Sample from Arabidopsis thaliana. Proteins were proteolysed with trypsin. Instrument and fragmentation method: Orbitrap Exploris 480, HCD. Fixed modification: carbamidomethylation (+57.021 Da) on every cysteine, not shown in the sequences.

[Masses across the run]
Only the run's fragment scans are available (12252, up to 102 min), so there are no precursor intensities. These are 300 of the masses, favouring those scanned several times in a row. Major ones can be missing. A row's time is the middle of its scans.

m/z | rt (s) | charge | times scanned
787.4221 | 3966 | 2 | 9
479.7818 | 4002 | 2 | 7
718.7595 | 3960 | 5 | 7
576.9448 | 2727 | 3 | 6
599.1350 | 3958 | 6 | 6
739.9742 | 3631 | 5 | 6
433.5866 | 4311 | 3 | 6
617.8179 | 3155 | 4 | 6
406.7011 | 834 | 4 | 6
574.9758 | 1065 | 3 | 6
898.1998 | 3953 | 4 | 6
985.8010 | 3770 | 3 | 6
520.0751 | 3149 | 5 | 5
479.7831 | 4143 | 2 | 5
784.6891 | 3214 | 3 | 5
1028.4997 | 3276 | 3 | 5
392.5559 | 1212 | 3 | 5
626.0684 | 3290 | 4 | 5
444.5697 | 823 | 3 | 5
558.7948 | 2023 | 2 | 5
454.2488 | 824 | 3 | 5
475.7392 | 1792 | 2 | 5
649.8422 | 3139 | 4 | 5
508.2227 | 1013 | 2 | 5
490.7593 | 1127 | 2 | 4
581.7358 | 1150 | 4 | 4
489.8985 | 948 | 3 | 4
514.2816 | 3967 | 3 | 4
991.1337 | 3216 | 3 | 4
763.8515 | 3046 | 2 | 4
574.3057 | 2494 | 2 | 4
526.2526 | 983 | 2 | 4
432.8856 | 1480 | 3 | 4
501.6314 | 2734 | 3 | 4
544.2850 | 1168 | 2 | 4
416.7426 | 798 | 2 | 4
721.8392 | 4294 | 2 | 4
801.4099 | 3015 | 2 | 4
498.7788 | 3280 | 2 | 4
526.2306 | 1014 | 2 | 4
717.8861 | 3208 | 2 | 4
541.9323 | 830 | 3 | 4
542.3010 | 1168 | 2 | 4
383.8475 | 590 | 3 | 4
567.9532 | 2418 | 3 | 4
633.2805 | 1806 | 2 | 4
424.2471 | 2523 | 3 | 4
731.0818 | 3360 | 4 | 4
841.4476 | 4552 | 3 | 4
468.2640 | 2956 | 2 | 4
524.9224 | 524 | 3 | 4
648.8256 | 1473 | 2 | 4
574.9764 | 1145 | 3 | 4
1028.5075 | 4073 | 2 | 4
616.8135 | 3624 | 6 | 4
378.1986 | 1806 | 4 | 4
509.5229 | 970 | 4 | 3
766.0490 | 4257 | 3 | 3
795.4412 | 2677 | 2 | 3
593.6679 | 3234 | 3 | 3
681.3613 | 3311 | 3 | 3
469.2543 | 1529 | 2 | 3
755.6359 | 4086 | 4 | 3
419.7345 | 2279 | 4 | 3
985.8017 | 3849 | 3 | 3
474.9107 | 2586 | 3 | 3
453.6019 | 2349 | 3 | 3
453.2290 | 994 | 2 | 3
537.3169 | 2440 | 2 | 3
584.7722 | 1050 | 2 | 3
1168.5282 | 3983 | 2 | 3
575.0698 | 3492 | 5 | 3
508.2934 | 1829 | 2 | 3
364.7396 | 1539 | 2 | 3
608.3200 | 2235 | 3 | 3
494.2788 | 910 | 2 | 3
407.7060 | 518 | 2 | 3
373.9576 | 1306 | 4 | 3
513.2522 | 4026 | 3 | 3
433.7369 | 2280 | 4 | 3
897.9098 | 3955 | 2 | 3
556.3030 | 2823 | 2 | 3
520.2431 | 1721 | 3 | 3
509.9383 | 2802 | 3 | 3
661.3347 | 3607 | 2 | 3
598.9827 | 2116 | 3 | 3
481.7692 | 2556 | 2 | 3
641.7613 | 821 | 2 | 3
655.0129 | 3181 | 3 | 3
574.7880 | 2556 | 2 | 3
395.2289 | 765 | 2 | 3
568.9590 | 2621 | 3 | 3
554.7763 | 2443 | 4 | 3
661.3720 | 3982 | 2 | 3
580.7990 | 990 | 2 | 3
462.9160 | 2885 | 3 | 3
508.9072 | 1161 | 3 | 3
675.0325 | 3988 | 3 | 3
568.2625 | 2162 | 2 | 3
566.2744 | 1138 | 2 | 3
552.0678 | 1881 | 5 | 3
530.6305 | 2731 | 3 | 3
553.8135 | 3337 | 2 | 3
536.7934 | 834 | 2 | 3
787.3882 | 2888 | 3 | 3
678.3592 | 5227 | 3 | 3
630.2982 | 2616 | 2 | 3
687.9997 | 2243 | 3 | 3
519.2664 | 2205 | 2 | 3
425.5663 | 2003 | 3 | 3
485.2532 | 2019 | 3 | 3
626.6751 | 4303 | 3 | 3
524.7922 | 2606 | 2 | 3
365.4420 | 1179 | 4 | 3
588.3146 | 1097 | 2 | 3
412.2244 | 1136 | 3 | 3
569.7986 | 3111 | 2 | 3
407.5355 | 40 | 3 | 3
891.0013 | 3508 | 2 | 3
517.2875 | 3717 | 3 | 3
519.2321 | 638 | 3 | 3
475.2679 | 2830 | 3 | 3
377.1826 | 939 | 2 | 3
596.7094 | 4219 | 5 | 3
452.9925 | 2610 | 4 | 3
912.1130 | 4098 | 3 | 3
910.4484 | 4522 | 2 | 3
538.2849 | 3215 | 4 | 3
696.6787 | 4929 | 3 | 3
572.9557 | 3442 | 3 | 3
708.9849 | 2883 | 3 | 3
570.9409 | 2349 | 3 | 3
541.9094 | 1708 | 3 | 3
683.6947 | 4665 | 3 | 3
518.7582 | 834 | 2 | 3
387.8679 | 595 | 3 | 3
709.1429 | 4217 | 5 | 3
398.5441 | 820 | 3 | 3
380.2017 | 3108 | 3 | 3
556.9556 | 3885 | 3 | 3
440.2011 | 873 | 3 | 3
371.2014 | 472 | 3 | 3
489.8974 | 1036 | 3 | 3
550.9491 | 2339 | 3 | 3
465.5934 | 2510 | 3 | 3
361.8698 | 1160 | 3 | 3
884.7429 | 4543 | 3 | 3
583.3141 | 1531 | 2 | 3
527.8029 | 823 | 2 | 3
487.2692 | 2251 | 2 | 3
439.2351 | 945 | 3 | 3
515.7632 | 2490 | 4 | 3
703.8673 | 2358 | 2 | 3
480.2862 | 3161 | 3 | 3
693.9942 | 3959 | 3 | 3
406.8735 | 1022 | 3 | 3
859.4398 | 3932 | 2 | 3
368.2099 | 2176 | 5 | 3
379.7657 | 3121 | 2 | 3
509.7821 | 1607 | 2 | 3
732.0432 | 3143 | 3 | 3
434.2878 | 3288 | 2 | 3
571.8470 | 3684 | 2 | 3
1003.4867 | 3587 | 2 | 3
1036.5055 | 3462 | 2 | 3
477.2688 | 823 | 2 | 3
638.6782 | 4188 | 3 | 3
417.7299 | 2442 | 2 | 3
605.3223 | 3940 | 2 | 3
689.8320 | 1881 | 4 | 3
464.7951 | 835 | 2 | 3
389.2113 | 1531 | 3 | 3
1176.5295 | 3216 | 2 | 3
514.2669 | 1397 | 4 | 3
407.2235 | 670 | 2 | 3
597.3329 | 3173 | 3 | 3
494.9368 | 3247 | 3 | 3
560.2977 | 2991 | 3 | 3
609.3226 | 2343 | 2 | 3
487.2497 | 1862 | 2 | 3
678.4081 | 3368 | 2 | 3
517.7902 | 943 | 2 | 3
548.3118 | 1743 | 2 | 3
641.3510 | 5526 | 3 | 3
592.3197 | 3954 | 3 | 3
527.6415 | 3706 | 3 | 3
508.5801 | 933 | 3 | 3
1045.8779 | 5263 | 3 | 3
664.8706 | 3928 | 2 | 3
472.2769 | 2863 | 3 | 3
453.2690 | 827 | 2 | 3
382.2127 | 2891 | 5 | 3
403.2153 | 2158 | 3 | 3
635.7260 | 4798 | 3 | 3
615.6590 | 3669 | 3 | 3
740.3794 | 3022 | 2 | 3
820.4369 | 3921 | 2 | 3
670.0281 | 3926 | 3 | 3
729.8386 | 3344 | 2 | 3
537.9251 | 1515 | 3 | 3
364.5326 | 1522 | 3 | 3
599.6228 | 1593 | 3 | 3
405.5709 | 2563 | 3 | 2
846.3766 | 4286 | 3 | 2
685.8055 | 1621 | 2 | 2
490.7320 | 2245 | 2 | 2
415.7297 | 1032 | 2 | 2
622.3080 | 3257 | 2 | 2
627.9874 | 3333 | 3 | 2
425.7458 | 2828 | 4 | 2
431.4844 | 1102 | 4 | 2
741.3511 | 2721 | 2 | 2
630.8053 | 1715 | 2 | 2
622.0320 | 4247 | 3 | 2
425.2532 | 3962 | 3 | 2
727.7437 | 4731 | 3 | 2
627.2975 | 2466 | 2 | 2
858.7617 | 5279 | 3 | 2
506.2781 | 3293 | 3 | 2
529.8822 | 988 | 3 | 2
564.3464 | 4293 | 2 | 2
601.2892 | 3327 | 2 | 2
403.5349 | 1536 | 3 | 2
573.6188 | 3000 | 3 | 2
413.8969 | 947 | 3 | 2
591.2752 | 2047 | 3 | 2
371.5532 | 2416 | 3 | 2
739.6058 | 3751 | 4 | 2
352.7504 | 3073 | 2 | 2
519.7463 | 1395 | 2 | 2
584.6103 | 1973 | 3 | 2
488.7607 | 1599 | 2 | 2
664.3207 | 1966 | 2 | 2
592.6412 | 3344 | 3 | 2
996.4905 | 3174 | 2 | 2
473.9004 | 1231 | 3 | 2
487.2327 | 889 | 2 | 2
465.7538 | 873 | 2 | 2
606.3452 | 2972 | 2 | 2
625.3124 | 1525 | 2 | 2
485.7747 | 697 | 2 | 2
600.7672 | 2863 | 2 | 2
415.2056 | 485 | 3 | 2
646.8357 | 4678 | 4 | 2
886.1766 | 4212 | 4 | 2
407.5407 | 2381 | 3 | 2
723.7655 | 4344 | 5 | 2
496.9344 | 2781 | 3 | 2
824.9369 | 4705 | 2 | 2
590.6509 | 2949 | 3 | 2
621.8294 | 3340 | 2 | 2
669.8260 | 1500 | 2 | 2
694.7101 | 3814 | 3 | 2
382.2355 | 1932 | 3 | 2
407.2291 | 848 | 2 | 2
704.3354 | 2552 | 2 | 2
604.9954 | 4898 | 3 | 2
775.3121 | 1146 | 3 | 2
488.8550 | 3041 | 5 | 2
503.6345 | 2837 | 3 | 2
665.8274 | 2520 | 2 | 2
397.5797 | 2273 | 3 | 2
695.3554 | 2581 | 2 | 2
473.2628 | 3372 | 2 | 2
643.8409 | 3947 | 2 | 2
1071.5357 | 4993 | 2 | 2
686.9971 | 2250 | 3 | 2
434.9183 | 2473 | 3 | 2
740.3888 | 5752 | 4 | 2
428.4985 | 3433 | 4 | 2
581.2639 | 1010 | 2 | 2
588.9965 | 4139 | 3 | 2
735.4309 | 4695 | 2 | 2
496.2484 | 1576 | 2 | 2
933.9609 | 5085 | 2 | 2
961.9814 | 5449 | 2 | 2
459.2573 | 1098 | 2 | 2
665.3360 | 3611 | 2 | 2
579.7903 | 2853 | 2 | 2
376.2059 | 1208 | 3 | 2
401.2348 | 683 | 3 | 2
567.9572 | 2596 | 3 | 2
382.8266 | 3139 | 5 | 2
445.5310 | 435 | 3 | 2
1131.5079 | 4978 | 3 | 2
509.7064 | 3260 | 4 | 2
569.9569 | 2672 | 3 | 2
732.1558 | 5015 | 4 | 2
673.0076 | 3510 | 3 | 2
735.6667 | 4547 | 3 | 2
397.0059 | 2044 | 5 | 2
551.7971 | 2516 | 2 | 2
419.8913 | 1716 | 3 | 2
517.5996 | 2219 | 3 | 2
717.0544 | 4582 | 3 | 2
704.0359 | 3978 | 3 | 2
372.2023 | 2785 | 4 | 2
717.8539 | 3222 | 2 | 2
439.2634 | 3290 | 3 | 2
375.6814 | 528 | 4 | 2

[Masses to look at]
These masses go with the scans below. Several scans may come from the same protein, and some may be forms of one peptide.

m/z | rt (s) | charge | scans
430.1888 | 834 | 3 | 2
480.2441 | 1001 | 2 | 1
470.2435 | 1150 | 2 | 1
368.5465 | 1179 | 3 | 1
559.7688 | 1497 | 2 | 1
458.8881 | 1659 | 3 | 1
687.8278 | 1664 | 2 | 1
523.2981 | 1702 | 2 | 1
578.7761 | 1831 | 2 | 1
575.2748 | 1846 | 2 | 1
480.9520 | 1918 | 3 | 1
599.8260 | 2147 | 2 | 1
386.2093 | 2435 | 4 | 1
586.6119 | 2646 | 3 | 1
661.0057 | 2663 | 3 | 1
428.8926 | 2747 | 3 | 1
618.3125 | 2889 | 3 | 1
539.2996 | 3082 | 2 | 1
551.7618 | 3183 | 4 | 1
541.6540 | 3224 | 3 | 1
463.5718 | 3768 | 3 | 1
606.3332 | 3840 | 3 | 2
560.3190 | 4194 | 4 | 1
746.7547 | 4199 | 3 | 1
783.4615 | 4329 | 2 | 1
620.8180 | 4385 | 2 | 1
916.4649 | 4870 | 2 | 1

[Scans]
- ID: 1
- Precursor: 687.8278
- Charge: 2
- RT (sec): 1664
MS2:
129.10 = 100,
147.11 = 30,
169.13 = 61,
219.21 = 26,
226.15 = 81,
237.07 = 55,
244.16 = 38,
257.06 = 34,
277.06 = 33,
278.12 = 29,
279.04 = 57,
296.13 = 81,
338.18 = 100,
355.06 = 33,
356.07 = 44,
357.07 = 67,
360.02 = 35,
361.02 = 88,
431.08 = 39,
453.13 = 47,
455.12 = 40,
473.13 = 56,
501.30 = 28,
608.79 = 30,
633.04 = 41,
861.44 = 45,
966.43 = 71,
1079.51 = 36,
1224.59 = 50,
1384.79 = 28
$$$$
Peak annotations: [(147.11, "y1 +K"), (501.30, "y5"), (966.43, "y9"), (1079.51, "y10 +I"), (608.79, "y11++ +H"), (296.13, "b3 +SAH"), (129.10, "y1-H2O"), (278.12, "b3-H2O")]
First choice: SAHICSSMGPSIK
Assignment confidence: good

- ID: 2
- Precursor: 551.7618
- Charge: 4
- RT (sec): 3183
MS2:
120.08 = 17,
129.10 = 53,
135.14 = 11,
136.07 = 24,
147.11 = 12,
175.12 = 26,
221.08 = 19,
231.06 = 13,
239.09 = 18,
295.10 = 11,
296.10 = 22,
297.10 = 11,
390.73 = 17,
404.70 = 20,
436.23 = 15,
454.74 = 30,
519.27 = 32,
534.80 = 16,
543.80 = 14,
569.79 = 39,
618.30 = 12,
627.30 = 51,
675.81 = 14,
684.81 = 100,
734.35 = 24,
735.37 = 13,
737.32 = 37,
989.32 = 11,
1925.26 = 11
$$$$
Peak annotations: [(175.12, "y1 +R"), (454.74, "y7++"), (519.27, "y8++ +E"), (569.79, "y9++ +T"), (627.30, "y10++ +D"), (684.81, "y11++ +D"), (734.35, "y12++ +V"), (737.32, "b6"), (618.30, "y10-H2O++"), (675.81, "y11-H2O++"), (296.10, "a2"), (231.06, "DD internal"), (136.07, "Imm-Y")]
First choice: CYKLDGVDDTEEYLATRR
Assignment confidence: good

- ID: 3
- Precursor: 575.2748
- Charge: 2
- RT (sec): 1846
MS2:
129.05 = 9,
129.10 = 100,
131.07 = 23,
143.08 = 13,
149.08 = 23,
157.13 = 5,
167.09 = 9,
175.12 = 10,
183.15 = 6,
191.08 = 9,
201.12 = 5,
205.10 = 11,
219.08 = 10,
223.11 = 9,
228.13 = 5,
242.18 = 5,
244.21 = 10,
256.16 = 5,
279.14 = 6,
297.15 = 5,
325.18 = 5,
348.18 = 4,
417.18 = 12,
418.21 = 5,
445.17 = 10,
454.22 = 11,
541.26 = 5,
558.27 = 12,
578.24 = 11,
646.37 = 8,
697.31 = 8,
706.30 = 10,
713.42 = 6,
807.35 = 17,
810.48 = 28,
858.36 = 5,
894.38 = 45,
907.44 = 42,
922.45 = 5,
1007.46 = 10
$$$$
Peak annotations: [(175.12, "y1 +R"), (418.21, "y3 +GW"), (578.24, "y4 +C"), (706.30, "y5 +Q"), (807.35, "y6 +T"), (894.38, "y7 +S"), (1007.46, "y8 +L"), (143.08, "b2 +AA"), (256.16, "b3 +L"), (325.18, "b4-H2O")]
First choice: AALSTQCGWR
Assignment confidence: firm

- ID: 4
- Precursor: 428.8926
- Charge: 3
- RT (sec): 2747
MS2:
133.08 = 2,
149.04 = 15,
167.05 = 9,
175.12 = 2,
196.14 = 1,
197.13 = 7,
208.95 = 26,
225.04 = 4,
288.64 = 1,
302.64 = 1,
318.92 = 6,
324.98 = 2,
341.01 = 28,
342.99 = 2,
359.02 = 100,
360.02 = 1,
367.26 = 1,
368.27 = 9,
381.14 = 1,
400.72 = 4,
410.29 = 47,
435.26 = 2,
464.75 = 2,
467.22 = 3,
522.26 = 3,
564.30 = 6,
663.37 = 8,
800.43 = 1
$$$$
Peak annotations: [(175.12, "y1 +R"), (435.26, "y3 +FL"), (564.30, "y4 +E"), (663.37, "y5 +V"), (800.43, "y6 +H"), (400.72, "y6++"), (464.75, "y8++ +GA"), (522.26, "y9++ +D"), (467.22, "b5-H2O"), (302.64, "b6-H2O++")]
First choice: QLDGAHVEFLR
Assignment confidence: good

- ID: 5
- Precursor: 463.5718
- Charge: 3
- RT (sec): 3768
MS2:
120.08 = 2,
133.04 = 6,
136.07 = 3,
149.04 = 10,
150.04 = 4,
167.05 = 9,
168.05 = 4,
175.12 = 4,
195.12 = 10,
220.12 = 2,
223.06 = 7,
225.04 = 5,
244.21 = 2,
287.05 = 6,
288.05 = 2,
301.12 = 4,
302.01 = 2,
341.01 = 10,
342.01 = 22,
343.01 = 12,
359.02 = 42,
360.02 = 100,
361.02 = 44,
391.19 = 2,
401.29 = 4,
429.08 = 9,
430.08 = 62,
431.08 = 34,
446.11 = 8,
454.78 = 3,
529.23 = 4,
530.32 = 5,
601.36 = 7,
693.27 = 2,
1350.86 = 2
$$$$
Peak annotations: [(175.12, "y1 +R"), (401.29, "y3 +LL"), (530.32, "y4 +E"), (601.36, "y5 +A"), (301.12, "b2 +YH"), (529.23, "b4 +LD"), (133.04, "Imm-C(cam)"), (136.07, "Imm-Y")]
First choice: YHLDVCAELLR
Assignment confidence: good

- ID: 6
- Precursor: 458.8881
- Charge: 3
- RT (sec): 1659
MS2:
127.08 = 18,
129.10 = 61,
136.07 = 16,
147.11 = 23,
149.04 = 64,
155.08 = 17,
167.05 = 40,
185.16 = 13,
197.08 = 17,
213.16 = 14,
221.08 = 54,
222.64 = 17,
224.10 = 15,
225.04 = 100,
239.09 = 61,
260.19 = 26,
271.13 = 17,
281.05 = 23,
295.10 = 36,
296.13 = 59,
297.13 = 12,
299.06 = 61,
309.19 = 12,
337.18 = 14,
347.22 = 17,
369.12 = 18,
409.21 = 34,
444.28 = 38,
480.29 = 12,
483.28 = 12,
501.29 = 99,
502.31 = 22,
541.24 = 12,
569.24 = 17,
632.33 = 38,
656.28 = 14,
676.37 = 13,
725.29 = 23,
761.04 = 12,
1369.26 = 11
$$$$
The same neutral mass as scan 1, in a different charge state and at about the same time. Recurring here: scan 1's b3, y1 and y5.
Peak annotations: [(147.11, "y1 +K"), (260.19, "y2 +I"), (347.22, "y3 +S"), (444.28, "y4 +P"), (222.64, "y4++"), (501.29, "y5 +G"), (632.33, "y6 +M"), (296.13, "b3 +SAH"), (409.21, "b4 +I"), (569.24, "b5 +C"), (656.28, "b6 +S"), (129.10, "y1-H2O"), (483.28, "y5-H2O"), (725.29, "b7-H2O")]
First choice: SAHICSSMGPSIK
Assignment confidence: firm

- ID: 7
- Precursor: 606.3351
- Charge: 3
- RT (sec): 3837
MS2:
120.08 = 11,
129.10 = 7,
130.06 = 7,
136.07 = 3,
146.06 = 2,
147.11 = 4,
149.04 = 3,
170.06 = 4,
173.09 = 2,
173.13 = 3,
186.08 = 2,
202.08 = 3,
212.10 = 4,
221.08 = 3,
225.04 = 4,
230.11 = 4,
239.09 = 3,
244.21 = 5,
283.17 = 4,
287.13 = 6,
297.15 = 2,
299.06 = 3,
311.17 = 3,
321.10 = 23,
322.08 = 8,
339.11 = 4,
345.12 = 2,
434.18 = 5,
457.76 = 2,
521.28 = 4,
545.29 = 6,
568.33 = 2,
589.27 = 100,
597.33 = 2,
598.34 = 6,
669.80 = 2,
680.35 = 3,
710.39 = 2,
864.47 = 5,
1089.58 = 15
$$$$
Peak annotations: [(147.11, "y1 +K"), (680.35, "y5"), (864.47, "y7 +AI"), (1089.58, "y9 +PQ"), (545.29, "y9++"), (230.11, "b3 +AGT"), (129.10, "y1-H2O"), (212.10, "b3-H2O"), (311.17, "b4-H2O"), (120.08, "Imm-F")]
First choice: AGTVTANIPQAIEEFKK
Assignment confidence: good

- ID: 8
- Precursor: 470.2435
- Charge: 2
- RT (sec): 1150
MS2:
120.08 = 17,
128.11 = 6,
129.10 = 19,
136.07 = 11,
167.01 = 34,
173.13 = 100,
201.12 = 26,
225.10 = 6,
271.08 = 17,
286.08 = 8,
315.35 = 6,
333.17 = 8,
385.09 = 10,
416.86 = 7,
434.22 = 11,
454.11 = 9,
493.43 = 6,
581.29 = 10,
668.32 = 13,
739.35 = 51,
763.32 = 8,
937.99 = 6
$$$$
Peak annotations: [(333.17, "y3 +GEK"), (434.22, "y4 +T"), (581.29, "y5 +F"), (668.32, "y6 +S"), (739.35, "y7 +A"), (201.12, "b2 +TV"), (129.10, "y1-H2O"), (173.13, "a2"), (120.08, "Imm-F")]
First choice: TVASFTGEK
Assignment confidence: firm

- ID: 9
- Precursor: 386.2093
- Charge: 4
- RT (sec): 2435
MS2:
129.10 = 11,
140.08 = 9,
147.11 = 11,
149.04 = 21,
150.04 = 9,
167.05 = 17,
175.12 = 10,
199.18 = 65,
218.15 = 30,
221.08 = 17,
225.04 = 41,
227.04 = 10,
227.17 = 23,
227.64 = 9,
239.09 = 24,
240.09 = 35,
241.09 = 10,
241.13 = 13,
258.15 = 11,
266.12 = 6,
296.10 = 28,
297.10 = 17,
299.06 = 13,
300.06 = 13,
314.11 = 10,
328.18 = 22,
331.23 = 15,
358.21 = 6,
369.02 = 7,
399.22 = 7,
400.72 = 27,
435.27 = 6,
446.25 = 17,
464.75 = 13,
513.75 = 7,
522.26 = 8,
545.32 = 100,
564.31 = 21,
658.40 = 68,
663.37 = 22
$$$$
Compared with scan 4, the neutral mass is about 257.15 Da heavier. Recurring here: scan 4's y1, y3, y4, y5, y6++, y8++ and y9++.
Peak annotations: [(175.12, "y1 +R"), (435.27, "y3 +FL"), (564.31, "y4 +E"), (663.37, "y5 +V"), (400.72, "y6++ +H"), (464.75, "y8++ +GA"), (522.26, "y9++ +D"), (258.15, "b2 +TR"), (513.75, "y9-NH3++"), (241.13, "b2-NH3"), (358.21, "a3")]
First choice: TRQLDGAHVEFLR
Assignment confidence: firm

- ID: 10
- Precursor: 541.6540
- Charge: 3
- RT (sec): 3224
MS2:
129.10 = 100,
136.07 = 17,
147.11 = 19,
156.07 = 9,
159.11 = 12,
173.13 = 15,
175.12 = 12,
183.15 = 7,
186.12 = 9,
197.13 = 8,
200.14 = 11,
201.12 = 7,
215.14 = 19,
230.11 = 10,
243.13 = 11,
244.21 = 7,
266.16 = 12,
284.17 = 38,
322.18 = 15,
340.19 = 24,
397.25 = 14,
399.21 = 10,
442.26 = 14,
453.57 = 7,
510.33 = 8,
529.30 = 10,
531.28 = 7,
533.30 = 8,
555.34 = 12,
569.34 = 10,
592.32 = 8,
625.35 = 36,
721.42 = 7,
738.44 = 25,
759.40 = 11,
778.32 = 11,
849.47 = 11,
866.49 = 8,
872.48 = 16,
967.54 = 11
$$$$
Peak annotations: [(147.11, "y1 +K"), (284.17, "y2 +H"), (397.25, "y3 +L"), (510.33, "y4 +I"), (625.35, "y5 +D"), (738.44, "y6 +I"), (866.49, "y7 +Q"), (967.54, "y8 +T"), (200.14, "b2 +AK"), (442.26, "b4 +EI"), (555.34, "b5 +I"), (129.10, "y1-H2O"), (266.16, "y2-H2O"), (721.42, "y6-NH3"), (849.47, "y7-NH3")]
First choice: AKEIITTQIDILHK
Assignment confidence: firm

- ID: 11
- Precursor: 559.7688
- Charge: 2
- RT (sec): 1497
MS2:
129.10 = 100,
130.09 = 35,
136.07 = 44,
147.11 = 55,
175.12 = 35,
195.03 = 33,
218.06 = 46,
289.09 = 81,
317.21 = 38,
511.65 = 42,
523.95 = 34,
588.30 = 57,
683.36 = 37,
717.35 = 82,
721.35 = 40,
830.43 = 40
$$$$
Peak annotations: [(175.12, "y1 +R"), (588.30, "y5"), (717.35, "y6 +E"), (830.43, "y7 +L"), (218.06, "b2 +CG"), (289.09, "b3 +A")]
First choice: CGALEGDQIR
Assignment confidence: firm

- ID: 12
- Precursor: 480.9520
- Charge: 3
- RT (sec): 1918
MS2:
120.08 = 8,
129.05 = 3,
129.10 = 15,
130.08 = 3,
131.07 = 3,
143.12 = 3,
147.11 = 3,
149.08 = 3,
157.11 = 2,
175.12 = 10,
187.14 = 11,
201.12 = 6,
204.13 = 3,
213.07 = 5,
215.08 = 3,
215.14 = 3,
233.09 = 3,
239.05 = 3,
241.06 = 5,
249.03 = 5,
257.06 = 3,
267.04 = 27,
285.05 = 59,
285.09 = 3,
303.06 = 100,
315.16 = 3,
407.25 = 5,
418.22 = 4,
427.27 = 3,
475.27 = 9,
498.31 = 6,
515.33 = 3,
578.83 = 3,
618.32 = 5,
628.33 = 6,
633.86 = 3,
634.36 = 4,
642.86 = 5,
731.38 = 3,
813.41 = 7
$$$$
Peak annotations: [(175.12, "y1 +R"), (515.33, "y4 +ALR"), (407.25, "y7++ +ANL"), (578.83, "y10++ +TIE"), (642.86, "y11++ +Q"), (628.33, "b5"), (813.41, "b7 +AN"), (633.86, "b11++"), (157.11, "y1-H2O"), (427.27, "y3-NH3"), (498.31, "y4-NH3"), (634.36, "y11-NH3++"), (475.27, "precursor-NH3+++")]
First choice: RQTIEANLALRR
Assignment confidence: firm

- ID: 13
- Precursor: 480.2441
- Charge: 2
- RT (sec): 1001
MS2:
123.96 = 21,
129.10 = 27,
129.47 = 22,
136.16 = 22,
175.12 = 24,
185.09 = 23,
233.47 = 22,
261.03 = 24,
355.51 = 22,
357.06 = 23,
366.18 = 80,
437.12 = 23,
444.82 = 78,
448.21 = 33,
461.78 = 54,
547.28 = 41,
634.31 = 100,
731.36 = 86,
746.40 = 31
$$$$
Peak annotations: [(175.12, "y1 +R"), (448.21, "y4 +ESG"), (547.28, "y5 +V"), (634.31, "y6 +S"), (731.36, "y7 +P"), (366.18, "y7++"), (185.09, "PS internal")]
First choice: IDPSVESGR
Assignment confidence: firm

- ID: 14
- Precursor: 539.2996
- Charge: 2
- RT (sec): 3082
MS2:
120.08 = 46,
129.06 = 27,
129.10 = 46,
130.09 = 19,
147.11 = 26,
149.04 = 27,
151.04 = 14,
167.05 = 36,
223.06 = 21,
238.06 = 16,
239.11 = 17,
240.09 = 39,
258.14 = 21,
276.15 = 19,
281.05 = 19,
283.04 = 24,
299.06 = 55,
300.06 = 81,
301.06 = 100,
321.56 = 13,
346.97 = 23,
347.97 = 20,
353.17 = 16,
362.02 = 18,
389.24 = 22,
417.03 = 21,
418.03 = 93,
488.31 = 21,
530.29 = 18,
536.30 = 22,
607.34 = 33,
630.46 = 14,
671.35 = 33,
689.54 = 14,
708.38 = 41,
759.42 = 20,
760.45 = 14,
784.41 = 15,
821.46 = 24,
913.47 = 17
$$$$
Peak annotations: [(147.11, "y1 +K"), (276.15, "y2 +E"), (389.24, "y3 +L"), (536.30, "y4 +F"), (607.34, "y5 +A"), (708.38, "y6 +T"), (821.46, "y7 +L"), (129.10, "y1-H2O"), (130.09, "y1-NH3"), (258.14, "y2-H2O"), (239.11, "b2-H2O"), (240.09, "b2-NH3"), (530.29, "precursor-H2O++"), (120.08, "Imm-F")]
First choice: QQLTAFLEK
Assignment confidence: firm

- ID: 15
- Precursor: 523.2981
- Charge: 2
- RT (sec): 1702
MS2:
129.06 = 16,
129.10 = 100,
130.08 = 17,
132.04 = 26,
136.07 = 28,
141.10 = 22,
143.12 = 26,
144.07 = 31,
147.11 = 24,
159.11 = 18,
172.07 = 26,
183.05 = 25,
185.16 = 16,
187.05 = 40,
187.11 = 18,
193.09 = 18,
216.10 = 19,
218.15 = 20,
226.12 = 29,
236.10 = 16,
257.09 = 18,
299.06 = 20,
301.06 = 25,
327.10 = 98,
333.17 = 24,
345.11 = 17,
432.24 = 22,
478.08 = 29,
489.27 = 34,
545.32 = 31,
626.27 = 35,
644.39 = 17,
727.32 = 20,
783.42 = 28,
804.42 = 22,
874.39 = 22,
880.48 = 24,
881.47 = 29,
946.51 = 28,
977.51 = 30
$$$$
Peak annotations: [(147.11, "y1 +K"), (218.15, "y2 +A"), (333.17, "y3 +D"), (432.24, "y4 +V"), (545.32, "y5 +L"), (644.39, "y6 +V"), (946.51, "y9 +SSQ"), (187.11, "b2 +VS"), (129.10, "y1-H2O"), (130.08, "y1-NH3"), (881.47, "b9-H2O"), (159.11, "a2")]
First choice: VSSQVLVDAK
Assignment confidence: firm

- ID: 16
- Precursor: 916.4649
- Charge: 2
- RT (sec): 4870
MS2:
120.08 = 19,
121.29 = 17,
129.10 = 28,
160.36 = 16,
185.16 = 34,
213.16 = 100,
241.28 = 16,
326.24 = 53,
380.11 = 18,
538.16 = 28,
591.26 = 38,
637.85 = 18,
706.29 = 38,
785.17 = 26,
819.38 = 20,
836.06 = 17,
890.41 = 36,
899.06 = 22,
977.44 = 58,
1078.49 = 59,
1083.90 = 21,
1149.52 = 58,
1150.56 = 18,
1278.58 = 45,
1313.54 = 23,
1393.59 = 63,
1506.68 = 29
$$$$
Peak annotations: [(591.26, "y5"), (706.29, "y6 +D"), (819.38, "y7 +L"), (890.41, "y8 +A"), (977.44, "y9 +S"), (1078.49, "y10 +T"), (1149.52, "y11 +A"), (1278.58, "y12 +E"), (1393.59, "y13 +D"), (1506.68, "y14 +L"), (213.16, "b2 +VL"), (326.24, "b3 +L"), (185.16, "a2")]
First choice: VLLLDEATSALDAESER
Assignment confidence: firm

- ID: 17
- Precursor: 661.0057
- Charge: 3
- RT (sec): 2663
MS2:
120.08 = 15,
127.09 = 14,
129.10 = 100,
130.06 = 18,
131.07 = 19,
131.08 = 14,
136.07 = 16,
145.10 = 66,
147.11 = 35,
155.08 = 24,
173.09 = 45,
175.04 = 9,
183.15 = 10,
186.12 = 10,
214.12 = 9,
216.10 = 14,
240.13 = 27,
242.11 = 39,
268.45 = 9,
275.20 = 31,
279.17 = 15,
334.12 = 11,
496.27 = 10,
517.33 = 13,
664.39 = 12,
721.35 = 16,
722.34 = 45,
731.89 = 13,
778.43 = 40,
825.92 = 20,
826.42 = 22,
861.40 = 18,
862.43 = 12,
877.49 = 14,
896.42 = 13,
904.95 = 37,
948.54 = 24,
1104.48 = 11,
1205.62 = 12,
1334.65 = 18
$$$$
Peak annotations: [(147.11, "y1 +K"), (275.20, "y2 +K"), (517.33, "y4 +LE"), (664.39, "y5 +F"), (778.43, "y6 +N"), (948.54, "y8 +AV"), (731.89, "y12++"), (825.92, "y14++ +GM"), (904.95, "y16++ +SA"), (173.09, "b2 +AT"), (1104.48, "b11"), (129.10, "y1-H2O"), (155.08, "b2-H2O"), (242.11, "b3-H2O"), (145.10, "a2"), (186.12, "VN-CO internal"), (214.12, "VN internal"), (216.10, "SAG internal"), (120.08, "Imm-F"), (826.42, "y14++ isotope")]
First choice: ATSAGMKEQEAVNFLEKK
Assignment confidence: firm

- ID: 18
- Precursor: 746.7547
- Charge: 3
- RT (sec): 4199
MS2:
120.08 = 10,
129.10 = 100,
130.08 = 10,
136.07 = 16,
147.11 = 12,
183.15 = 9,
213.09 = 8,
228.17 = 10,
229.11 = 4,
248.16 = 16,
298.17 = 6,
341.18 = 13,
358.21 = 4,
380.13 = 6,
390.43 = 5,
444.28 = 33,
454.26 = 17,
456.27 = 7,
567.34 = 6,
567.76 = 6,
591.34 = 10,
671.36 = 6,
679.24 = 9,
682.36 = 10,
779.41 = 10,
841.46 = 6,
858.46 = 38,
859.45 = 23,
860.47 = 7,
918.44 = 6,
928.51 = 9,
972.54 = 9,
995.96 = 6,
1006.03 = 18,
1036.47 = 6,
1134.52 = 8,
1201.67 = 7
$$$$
Peak annotations: [(147.11, "y1 +K"), (248.16, "y2 +T"), (444.28, "y4 +PV"), (591.34, "y5 +F"), (928.51, "y8 +SHL"), (779.41, "y14++"), (1006.03, "y18++"), (228.17, "b2 +KV"), (129.10, "y1-H2O"), (130.08, "y1-NH3"), (298.17, "PVT internal"), (341.18, "PDK internal"), (454.26, "PDKL internal"), (567.34, "PDKLL internal"), (682.36, "PDKLLD internal"), (120.08, "Imm-F")]
First choice: KVPDKLLDQSSVSHLFPVTK
Assignment confidence: good

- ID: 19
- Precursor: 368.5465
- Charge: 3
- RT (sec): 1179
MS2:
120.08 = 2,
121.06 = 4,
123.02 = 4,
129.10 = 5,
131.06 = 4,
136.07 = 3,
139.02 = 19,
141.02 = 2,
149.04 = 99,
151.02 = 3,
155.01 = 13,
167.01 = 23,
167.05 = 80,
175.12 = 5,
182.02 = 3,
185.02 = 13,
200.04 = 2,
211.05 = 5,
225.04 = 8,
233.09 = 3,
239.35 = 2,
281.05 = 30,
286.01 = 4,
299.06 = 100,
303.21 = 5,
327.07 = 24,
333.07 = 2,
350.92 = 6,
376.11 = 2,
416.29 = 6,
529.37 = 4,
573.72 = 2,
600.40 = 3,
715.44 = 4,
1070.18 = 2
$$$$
Peak annotations: [(175.12, "y1 +R"), (303.21, "y2 +K"), (416.29, "y3 +I"), (529.37, "y4 +L"), (715.44, "y6 +DA")]
First choice: KMEDALIKR
Assignment confidence: good

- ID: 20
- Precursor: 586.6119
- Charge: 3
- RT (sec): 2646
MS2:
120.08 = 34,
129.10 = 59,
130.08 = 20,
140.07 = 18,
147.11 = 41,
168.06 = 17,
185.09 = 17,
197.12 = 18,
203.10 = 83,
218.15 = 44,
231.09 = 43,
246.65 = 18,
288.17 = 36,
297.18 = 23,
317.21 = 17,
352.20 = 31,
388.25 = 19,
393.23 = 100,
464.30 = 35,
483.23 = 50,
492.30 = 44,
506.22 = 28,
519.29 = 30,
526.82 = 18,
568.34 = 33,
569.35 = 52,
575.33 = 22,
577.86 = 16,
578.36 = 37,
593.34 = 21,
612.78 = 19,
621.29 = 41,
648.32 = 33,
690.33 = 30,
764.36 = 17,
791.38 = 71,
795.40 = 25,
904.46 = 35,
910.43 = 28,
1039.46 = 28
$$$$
Peak annotations: [(506.22, "y4"), (690.33, "y6 +AI"), (791.38, "y7 +T"), (904.46, "y8 +L"), (764.36, "y13++"), (231.09, "b2 +TE"), (203.10, "a2")]
First choice: TEEIDEHLTAISERD
Assignment confidence: good
Looks chimeric with: RVHVTQEDFEMAVAK/3 at m/z 587.30, with y1 147.11, y2 218.15, y3 317.21, y4 388.25, b3 393.23, b4 492.30, y5 519.29, b5 593.34, y7 795.40, y9 1039.46

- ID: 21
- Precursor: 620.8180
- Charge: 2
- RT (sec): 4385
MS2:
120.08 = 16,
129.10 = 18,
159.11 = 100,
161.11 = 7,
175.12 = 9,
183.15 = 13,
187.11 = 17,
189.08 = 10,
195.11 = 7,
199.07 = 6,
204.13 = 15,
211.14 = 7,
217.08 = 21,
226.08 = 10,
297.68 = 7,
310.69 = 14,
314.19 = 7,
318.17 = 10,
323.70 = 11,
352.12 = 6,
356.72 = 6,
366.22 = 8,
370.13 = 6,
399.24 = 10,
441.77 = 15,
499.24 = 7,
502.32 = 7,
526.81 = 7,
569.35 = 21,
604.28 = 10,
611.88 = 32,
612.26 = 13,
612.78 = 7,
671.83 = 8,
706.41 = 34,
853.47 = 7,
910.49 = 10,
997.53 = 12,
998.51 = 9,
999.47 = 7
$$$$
Peak annotations: [(175.12, "y1 +R"), (706.41, "y6"), (997.53, "y9 +SGF"), (226.08, "b2-H2O"), (370.13, "b4-H2O"), (120.08, "Imm-F")]
First choice: ENSGFGFLLTR
Assignment confidence: good

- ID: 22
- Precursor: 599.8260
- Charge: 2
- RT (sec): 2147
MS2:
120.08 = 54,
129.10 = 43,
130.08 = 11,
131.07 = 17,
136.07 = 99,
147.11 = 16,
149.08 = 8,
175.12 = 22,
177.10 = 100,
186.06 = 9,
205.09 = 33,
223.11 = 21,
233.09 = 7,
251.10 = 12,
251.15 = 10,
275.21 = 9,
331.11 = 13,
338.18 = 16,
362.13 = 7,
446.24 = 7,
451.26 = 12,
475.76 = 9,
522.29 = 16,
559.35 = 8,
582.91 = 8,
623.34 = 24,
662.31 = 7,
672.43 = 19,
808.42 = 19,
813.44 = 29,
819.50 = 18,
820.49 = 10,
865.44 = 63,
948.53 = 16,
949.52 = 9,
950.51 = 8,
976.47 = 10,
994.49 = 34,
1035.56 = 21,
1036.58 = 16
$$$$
Peak annotations: [(147.11, "y1 +K"), (275.21, "y2 +K"), (559.35, "y5 +NAV"), (672.43, "y6 +L"), (819.50, "y7 +F"), (948.53, "y8 +E"), (1035.56, "y9 +S"), (251.10, "b2 +YS"), (129.10, "y1-H2O"), (130.08, "y1-NH3"), (233.09, "b2-H2O"), (362.13, "b3-H2O"), (223.11, "a2"), (446.24, "FLNA internal"), (120.08, "Imm-F"), (136.07, "Imm-Y")]
First choice: YSEFLNAVKK
Assignment confidence: firm
Looks chimeric with: GFEGGQTALYR/2 at m/z 599.80, with y1 175.12, b2 205.09, y2 338.18, y3 451.26, y4 522.29, y5 623.34, y7 808.42, y8 865.44, y9 994.49

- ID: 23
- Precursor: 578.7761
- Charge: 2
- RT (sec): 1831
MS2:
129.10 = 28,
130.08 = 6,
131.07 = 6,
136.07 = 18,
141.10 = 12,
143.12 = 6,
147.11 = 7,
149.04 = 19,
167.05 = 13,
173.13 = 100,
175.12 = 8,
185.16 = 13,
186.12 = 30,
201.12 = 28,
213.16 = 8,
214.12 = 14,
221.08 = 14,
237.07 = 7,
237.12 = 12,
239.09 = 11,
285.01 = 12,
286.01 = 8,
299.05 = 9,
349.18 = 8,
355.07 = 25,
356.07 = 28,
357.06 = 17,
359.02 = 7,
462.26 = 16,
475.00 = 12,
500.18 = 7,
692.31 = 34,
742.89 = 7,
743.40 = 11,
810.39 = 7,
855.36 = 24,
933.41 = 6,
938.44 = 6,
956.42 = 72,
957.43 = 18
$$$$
Peak annotations: [(175.12, "y1 +R"), (349.18, "y3 +SS"), (462.26, "y4 +L"), (692.31, "y6 +DD"), (855.36, "y7 +Y"), (956.42, "y8 +T"), (201.12, "b2 +TV"), (173.13, "a2"), (136.07, "Imm-Y")]
First choice: TVTYDDLSSR
Assignment confidence: firm

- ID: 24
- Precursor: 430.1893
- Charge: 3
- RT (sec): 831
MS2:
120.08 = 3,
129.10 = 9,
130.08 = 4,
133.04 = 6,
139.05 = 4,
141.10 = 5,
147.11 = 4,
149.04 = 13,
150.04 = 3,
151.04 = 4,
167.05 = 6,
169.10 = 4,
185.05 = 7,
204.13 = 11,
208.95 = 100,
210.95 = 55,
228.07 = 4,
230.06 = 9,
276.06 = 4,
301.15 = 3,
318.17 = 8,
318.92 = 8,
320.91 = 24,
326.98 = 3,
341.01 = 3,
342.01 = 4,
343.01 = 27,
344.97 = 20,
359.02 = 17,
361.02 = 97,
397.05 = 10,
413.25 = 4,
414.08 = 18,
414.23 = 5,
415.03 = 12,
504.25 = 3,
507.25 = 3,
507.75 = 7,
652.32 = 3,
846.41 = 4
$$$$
Peak annotations: [(147.11, "y1 +K"), (504.25, "y4 +YGH"), (507.25, "y9++"), (276.06, "b2 +CD"), (130.08, "y1-NH3"), (133.04, "a1"), (120.08, "Imm-F")]
First choice: CDPAGHFYGHK
Assignment confidence: good

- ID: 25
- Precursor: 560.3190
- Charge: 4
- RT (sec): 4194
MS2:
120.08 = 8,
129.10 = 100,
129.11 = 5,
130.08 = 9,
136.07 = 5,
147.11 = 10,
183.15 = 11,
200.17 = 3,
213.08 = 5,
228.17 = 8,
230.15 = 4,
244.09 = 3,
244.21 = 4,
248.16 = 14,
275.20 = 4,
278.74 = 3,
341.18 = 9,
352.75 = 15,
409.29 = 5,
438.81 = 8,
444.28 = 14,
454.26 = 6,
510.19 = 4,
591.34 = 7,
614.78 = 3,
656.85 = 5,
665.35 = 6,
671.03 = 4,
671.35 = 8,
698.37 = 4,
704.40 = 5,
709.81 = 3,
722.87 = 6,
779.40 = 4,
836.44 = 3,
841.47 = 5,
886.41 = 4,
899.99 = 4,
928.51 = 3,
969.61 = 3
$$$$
The same neutral mass as scan 18, in a different charge state and at about the same time. Recurring here: scan 18's b2, y1, y2, y4, y5, y8 and y14++.
Peak annotations: [(147.11, "y1 +K"), (248.16, "y2 +T"), (444.28, "y4 +PV"), (591.34, "y5 +F"), (841.47, "y7 +HL"), (928.51, "y8 +S"), (665.35, "y12++"), (722.87, "y13++ +D"), (779.40, "y14++ +L"), (899.99, "y16++ +KL"), (671.03, "y18+++ +PD"), (228.17, "b2 +KV"), (129.10, "y1-H2O"), (130.08, "y1-NH3"), (230.15, "y2-H2O"), (200.17, "a2"), (341.18, "PDK internal"), (454.26, "PDKL internal"), (120.08, "Imm-F")]
First choice: KVPDKLLDQSSVSHLFPVTK
Assignment confidence: good

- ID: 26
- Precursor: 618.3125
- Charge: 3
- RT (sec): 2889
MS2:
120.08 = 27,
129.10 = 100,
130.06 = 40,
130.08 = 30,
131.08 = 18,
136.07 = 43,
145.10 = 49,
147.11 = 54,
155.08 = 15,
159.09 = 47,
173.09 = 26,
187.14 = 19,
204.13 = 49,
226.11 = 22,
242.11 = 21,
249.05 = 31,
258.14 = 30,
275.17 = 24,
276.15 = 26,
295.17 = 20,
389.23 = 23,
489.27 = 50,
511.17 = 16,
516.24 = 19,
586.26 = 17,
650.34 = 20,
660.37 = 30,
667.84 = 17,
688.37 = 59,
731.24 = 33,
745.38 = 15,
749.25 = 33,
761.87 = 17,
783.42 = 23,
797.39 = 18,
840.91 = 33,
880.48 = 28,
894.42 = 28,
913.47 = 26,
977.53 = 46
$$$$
Against scan 17, this peptide measures about 128.08 Da lighter. Recurring here: that scan's b2 and y1. Shifted by that mass, divided by the ion's charge: that scan's y6 to 650.34 (y5 here), y12++ to 667.84 (y11++ here), y14++ to 761.87 (y13++ here), y16++ to 840.91 (y15++ here).
Peak annotations: [(147.11, "y1 +K"), (276.15, "y2 +E"), (389.23, "y3 +L"), (650.34, "y5 +NF"), (667.84, "y11++"), (761.87, "y13++ +GM"), (797.39, "y14++ +A"), (840.91, "y15++ +S"), (173.09, "b2 +AT"), (129.10, "y1-H2O"), (130.08, "y1-NH3"), (258.14, "y2-H2O"), (155.08, "b2-H2O"), (242.11, "b3-H2O"), (145.10, "a2"), (120.08, "Imm-F")]
First choice: ATSAGMKEQEAVNFLEK
Assignment confidence: good

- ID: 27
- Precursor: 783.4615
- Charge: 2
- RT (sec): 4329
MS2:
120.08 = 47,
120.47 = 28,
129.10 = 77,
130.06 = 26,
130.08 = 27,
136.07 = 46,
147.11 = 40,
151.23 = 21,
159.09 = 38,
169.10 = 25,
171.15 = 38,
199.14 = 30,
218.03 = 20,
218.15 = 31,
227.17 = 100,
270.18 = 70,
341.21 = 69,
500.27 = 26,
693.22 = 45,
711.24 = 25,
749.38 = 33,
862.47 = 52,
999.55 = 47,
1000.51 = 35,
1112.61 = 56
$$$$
Peak annotations: [(147.11, "y1 +K"), (218.15, "y2 +A"), (749.38, "y7"), (862.47, "y8 +L"), (999.55, "y9 +H"), (500.27, "y9++"), (1112.61, "y10 +L"), (199.14, "b2 +VV"), (270.18, "b3 +A"), (341.21, "b4 +A"), (129.10, "y1-H2O"), (130.08, "y1-NH3"), (171.15, "a2"), (227.17, "IL internal"), (120.08, "Imm-F")]
First choice: VVAAILHLGNVNFAK
Assignment confidence: firm

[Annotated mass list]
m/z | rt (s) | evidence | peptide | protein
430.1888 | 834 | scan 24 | CDPAGHFYGHK | PAA2 (or a close relative)
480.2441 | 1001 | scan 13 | IDPSVESGR | ABCB4
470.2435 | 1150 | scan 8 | TVASFTGEK | ABCB4 (or a close relative)
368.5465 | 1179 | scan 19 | KMEDALIKR | XI-K
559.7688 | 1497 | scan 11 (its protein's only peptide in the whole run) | CGALEGDQIR | UBC23 (rests on one peptide)
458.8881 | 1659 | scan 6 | SAHICSSMGPSIK | RPL1
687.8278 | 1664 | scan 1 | SAHICSSMGPSIK | RPL1
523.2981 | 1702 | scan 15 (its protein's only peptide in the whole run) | VSSQVLVDAK | PHYC (rests on one peptide)
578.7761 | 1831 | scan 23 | TVTYDDLSSR | DHS1
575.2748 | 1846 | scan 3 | AALSTQCGWR | XI-K
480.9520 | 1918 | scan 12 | RQTIEANLALRR | atpE
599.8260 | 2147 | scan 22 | YSEFLNAVKK | FTSH5 (or a close relative)
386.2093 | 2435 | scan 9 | TRQLDGAHVEFLR | DHS1 (or a close relative)
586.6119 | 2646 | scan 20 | TEEIDEHLTAISERD | PAA2
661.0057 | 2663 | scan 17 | ATSAGMKEQEAVNFLEKK | PAA2 (or a close relative)
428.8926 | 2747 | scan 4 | QLDGAHVEFLR | DHS1 (or a close relative)
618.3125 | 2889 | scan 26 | ATSAGMKEQEAVNFLEK | PAA2 (or a close relative)
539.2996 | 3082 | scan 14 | QQLTAFLEK | XI-K (or a close relative)
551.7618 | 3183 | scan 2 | CYKLDGVDDTEEYLATRR | XI-K
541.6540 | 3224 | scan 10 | AKEIITTQIDILHK | FTSH5
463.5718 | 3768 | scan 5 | YHLDVCAELLR | XI-K
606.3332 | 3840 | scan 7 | AGTVTANIPQAIEEFKK | RPL1
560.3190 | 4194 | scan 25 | KVPDKLLDQSSVSHLFPVTK | PAA2
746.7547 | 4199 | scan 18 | KVPDKLLDQSSVSHLFPVTK | PAA2
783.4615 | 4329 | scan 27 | VVAAILHLGNVNFAK | XI-K
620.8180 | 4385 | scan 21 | ENSGFGFLLTR | XI-K
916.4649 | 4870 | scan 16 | VLLLDEATSALDAESER | ABCB4 (or a close relative)

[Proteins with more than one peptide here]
- Scans 1, 6 and 7: 2 peptides of Large ribosomal subunit protein uL1c (RPL1, Q9LY66). These scans cover residues 250-266 and 319-331 of its 346 residues.
- Scans 2, 3, 5, 14, 19, 21 and 27: 7 peptides of Myosin-17 (XI-K, F4K5J1). These scans cover residues 287-304, 322-336, 352-362, 367-375, 857-866, 1261-1269 and 1515-1525 of its 1531 residues. 1 of the peptides could also come from a close relative.
- Scans 4, 9 and 23: 3 peptides of Phospho-2-dehydro-3-deoxyheptonate aldolase 1, chloroplastic (DHS1, P29976). These scans cover residues 339-351 and 480-489 of its 525 residues. 2 of the peptides could also come from a close relative.
- Scans 8, 13 and 16: 3 peptides of ABC transporter B family member 4 (ABCB4, O80725). These scans cover residues 255-263, 1025-1033 and 1202-1218 of its 1286 residues. 2 of the peptides could also come from a close relative.
- Scans 10 and 22: 2 peptides of ATP-dependent zinc metalloprotease FTSH 5, chloroplastic (FTSH5, Q9FH02). These scans cover residues 126-135 and 661-674 of its 704 residues. 1 of the peptides could also come from a close relative.
- Scans 17, 18, 20, 24, 25 and 26: 5 peptides of Proteasome subunit alpha type-6-B (PAA2, O81147). These scans cover residues 55-74, 154-182 and 232-246 of its 246 residues. 3 of the peptides could also come from a close relative.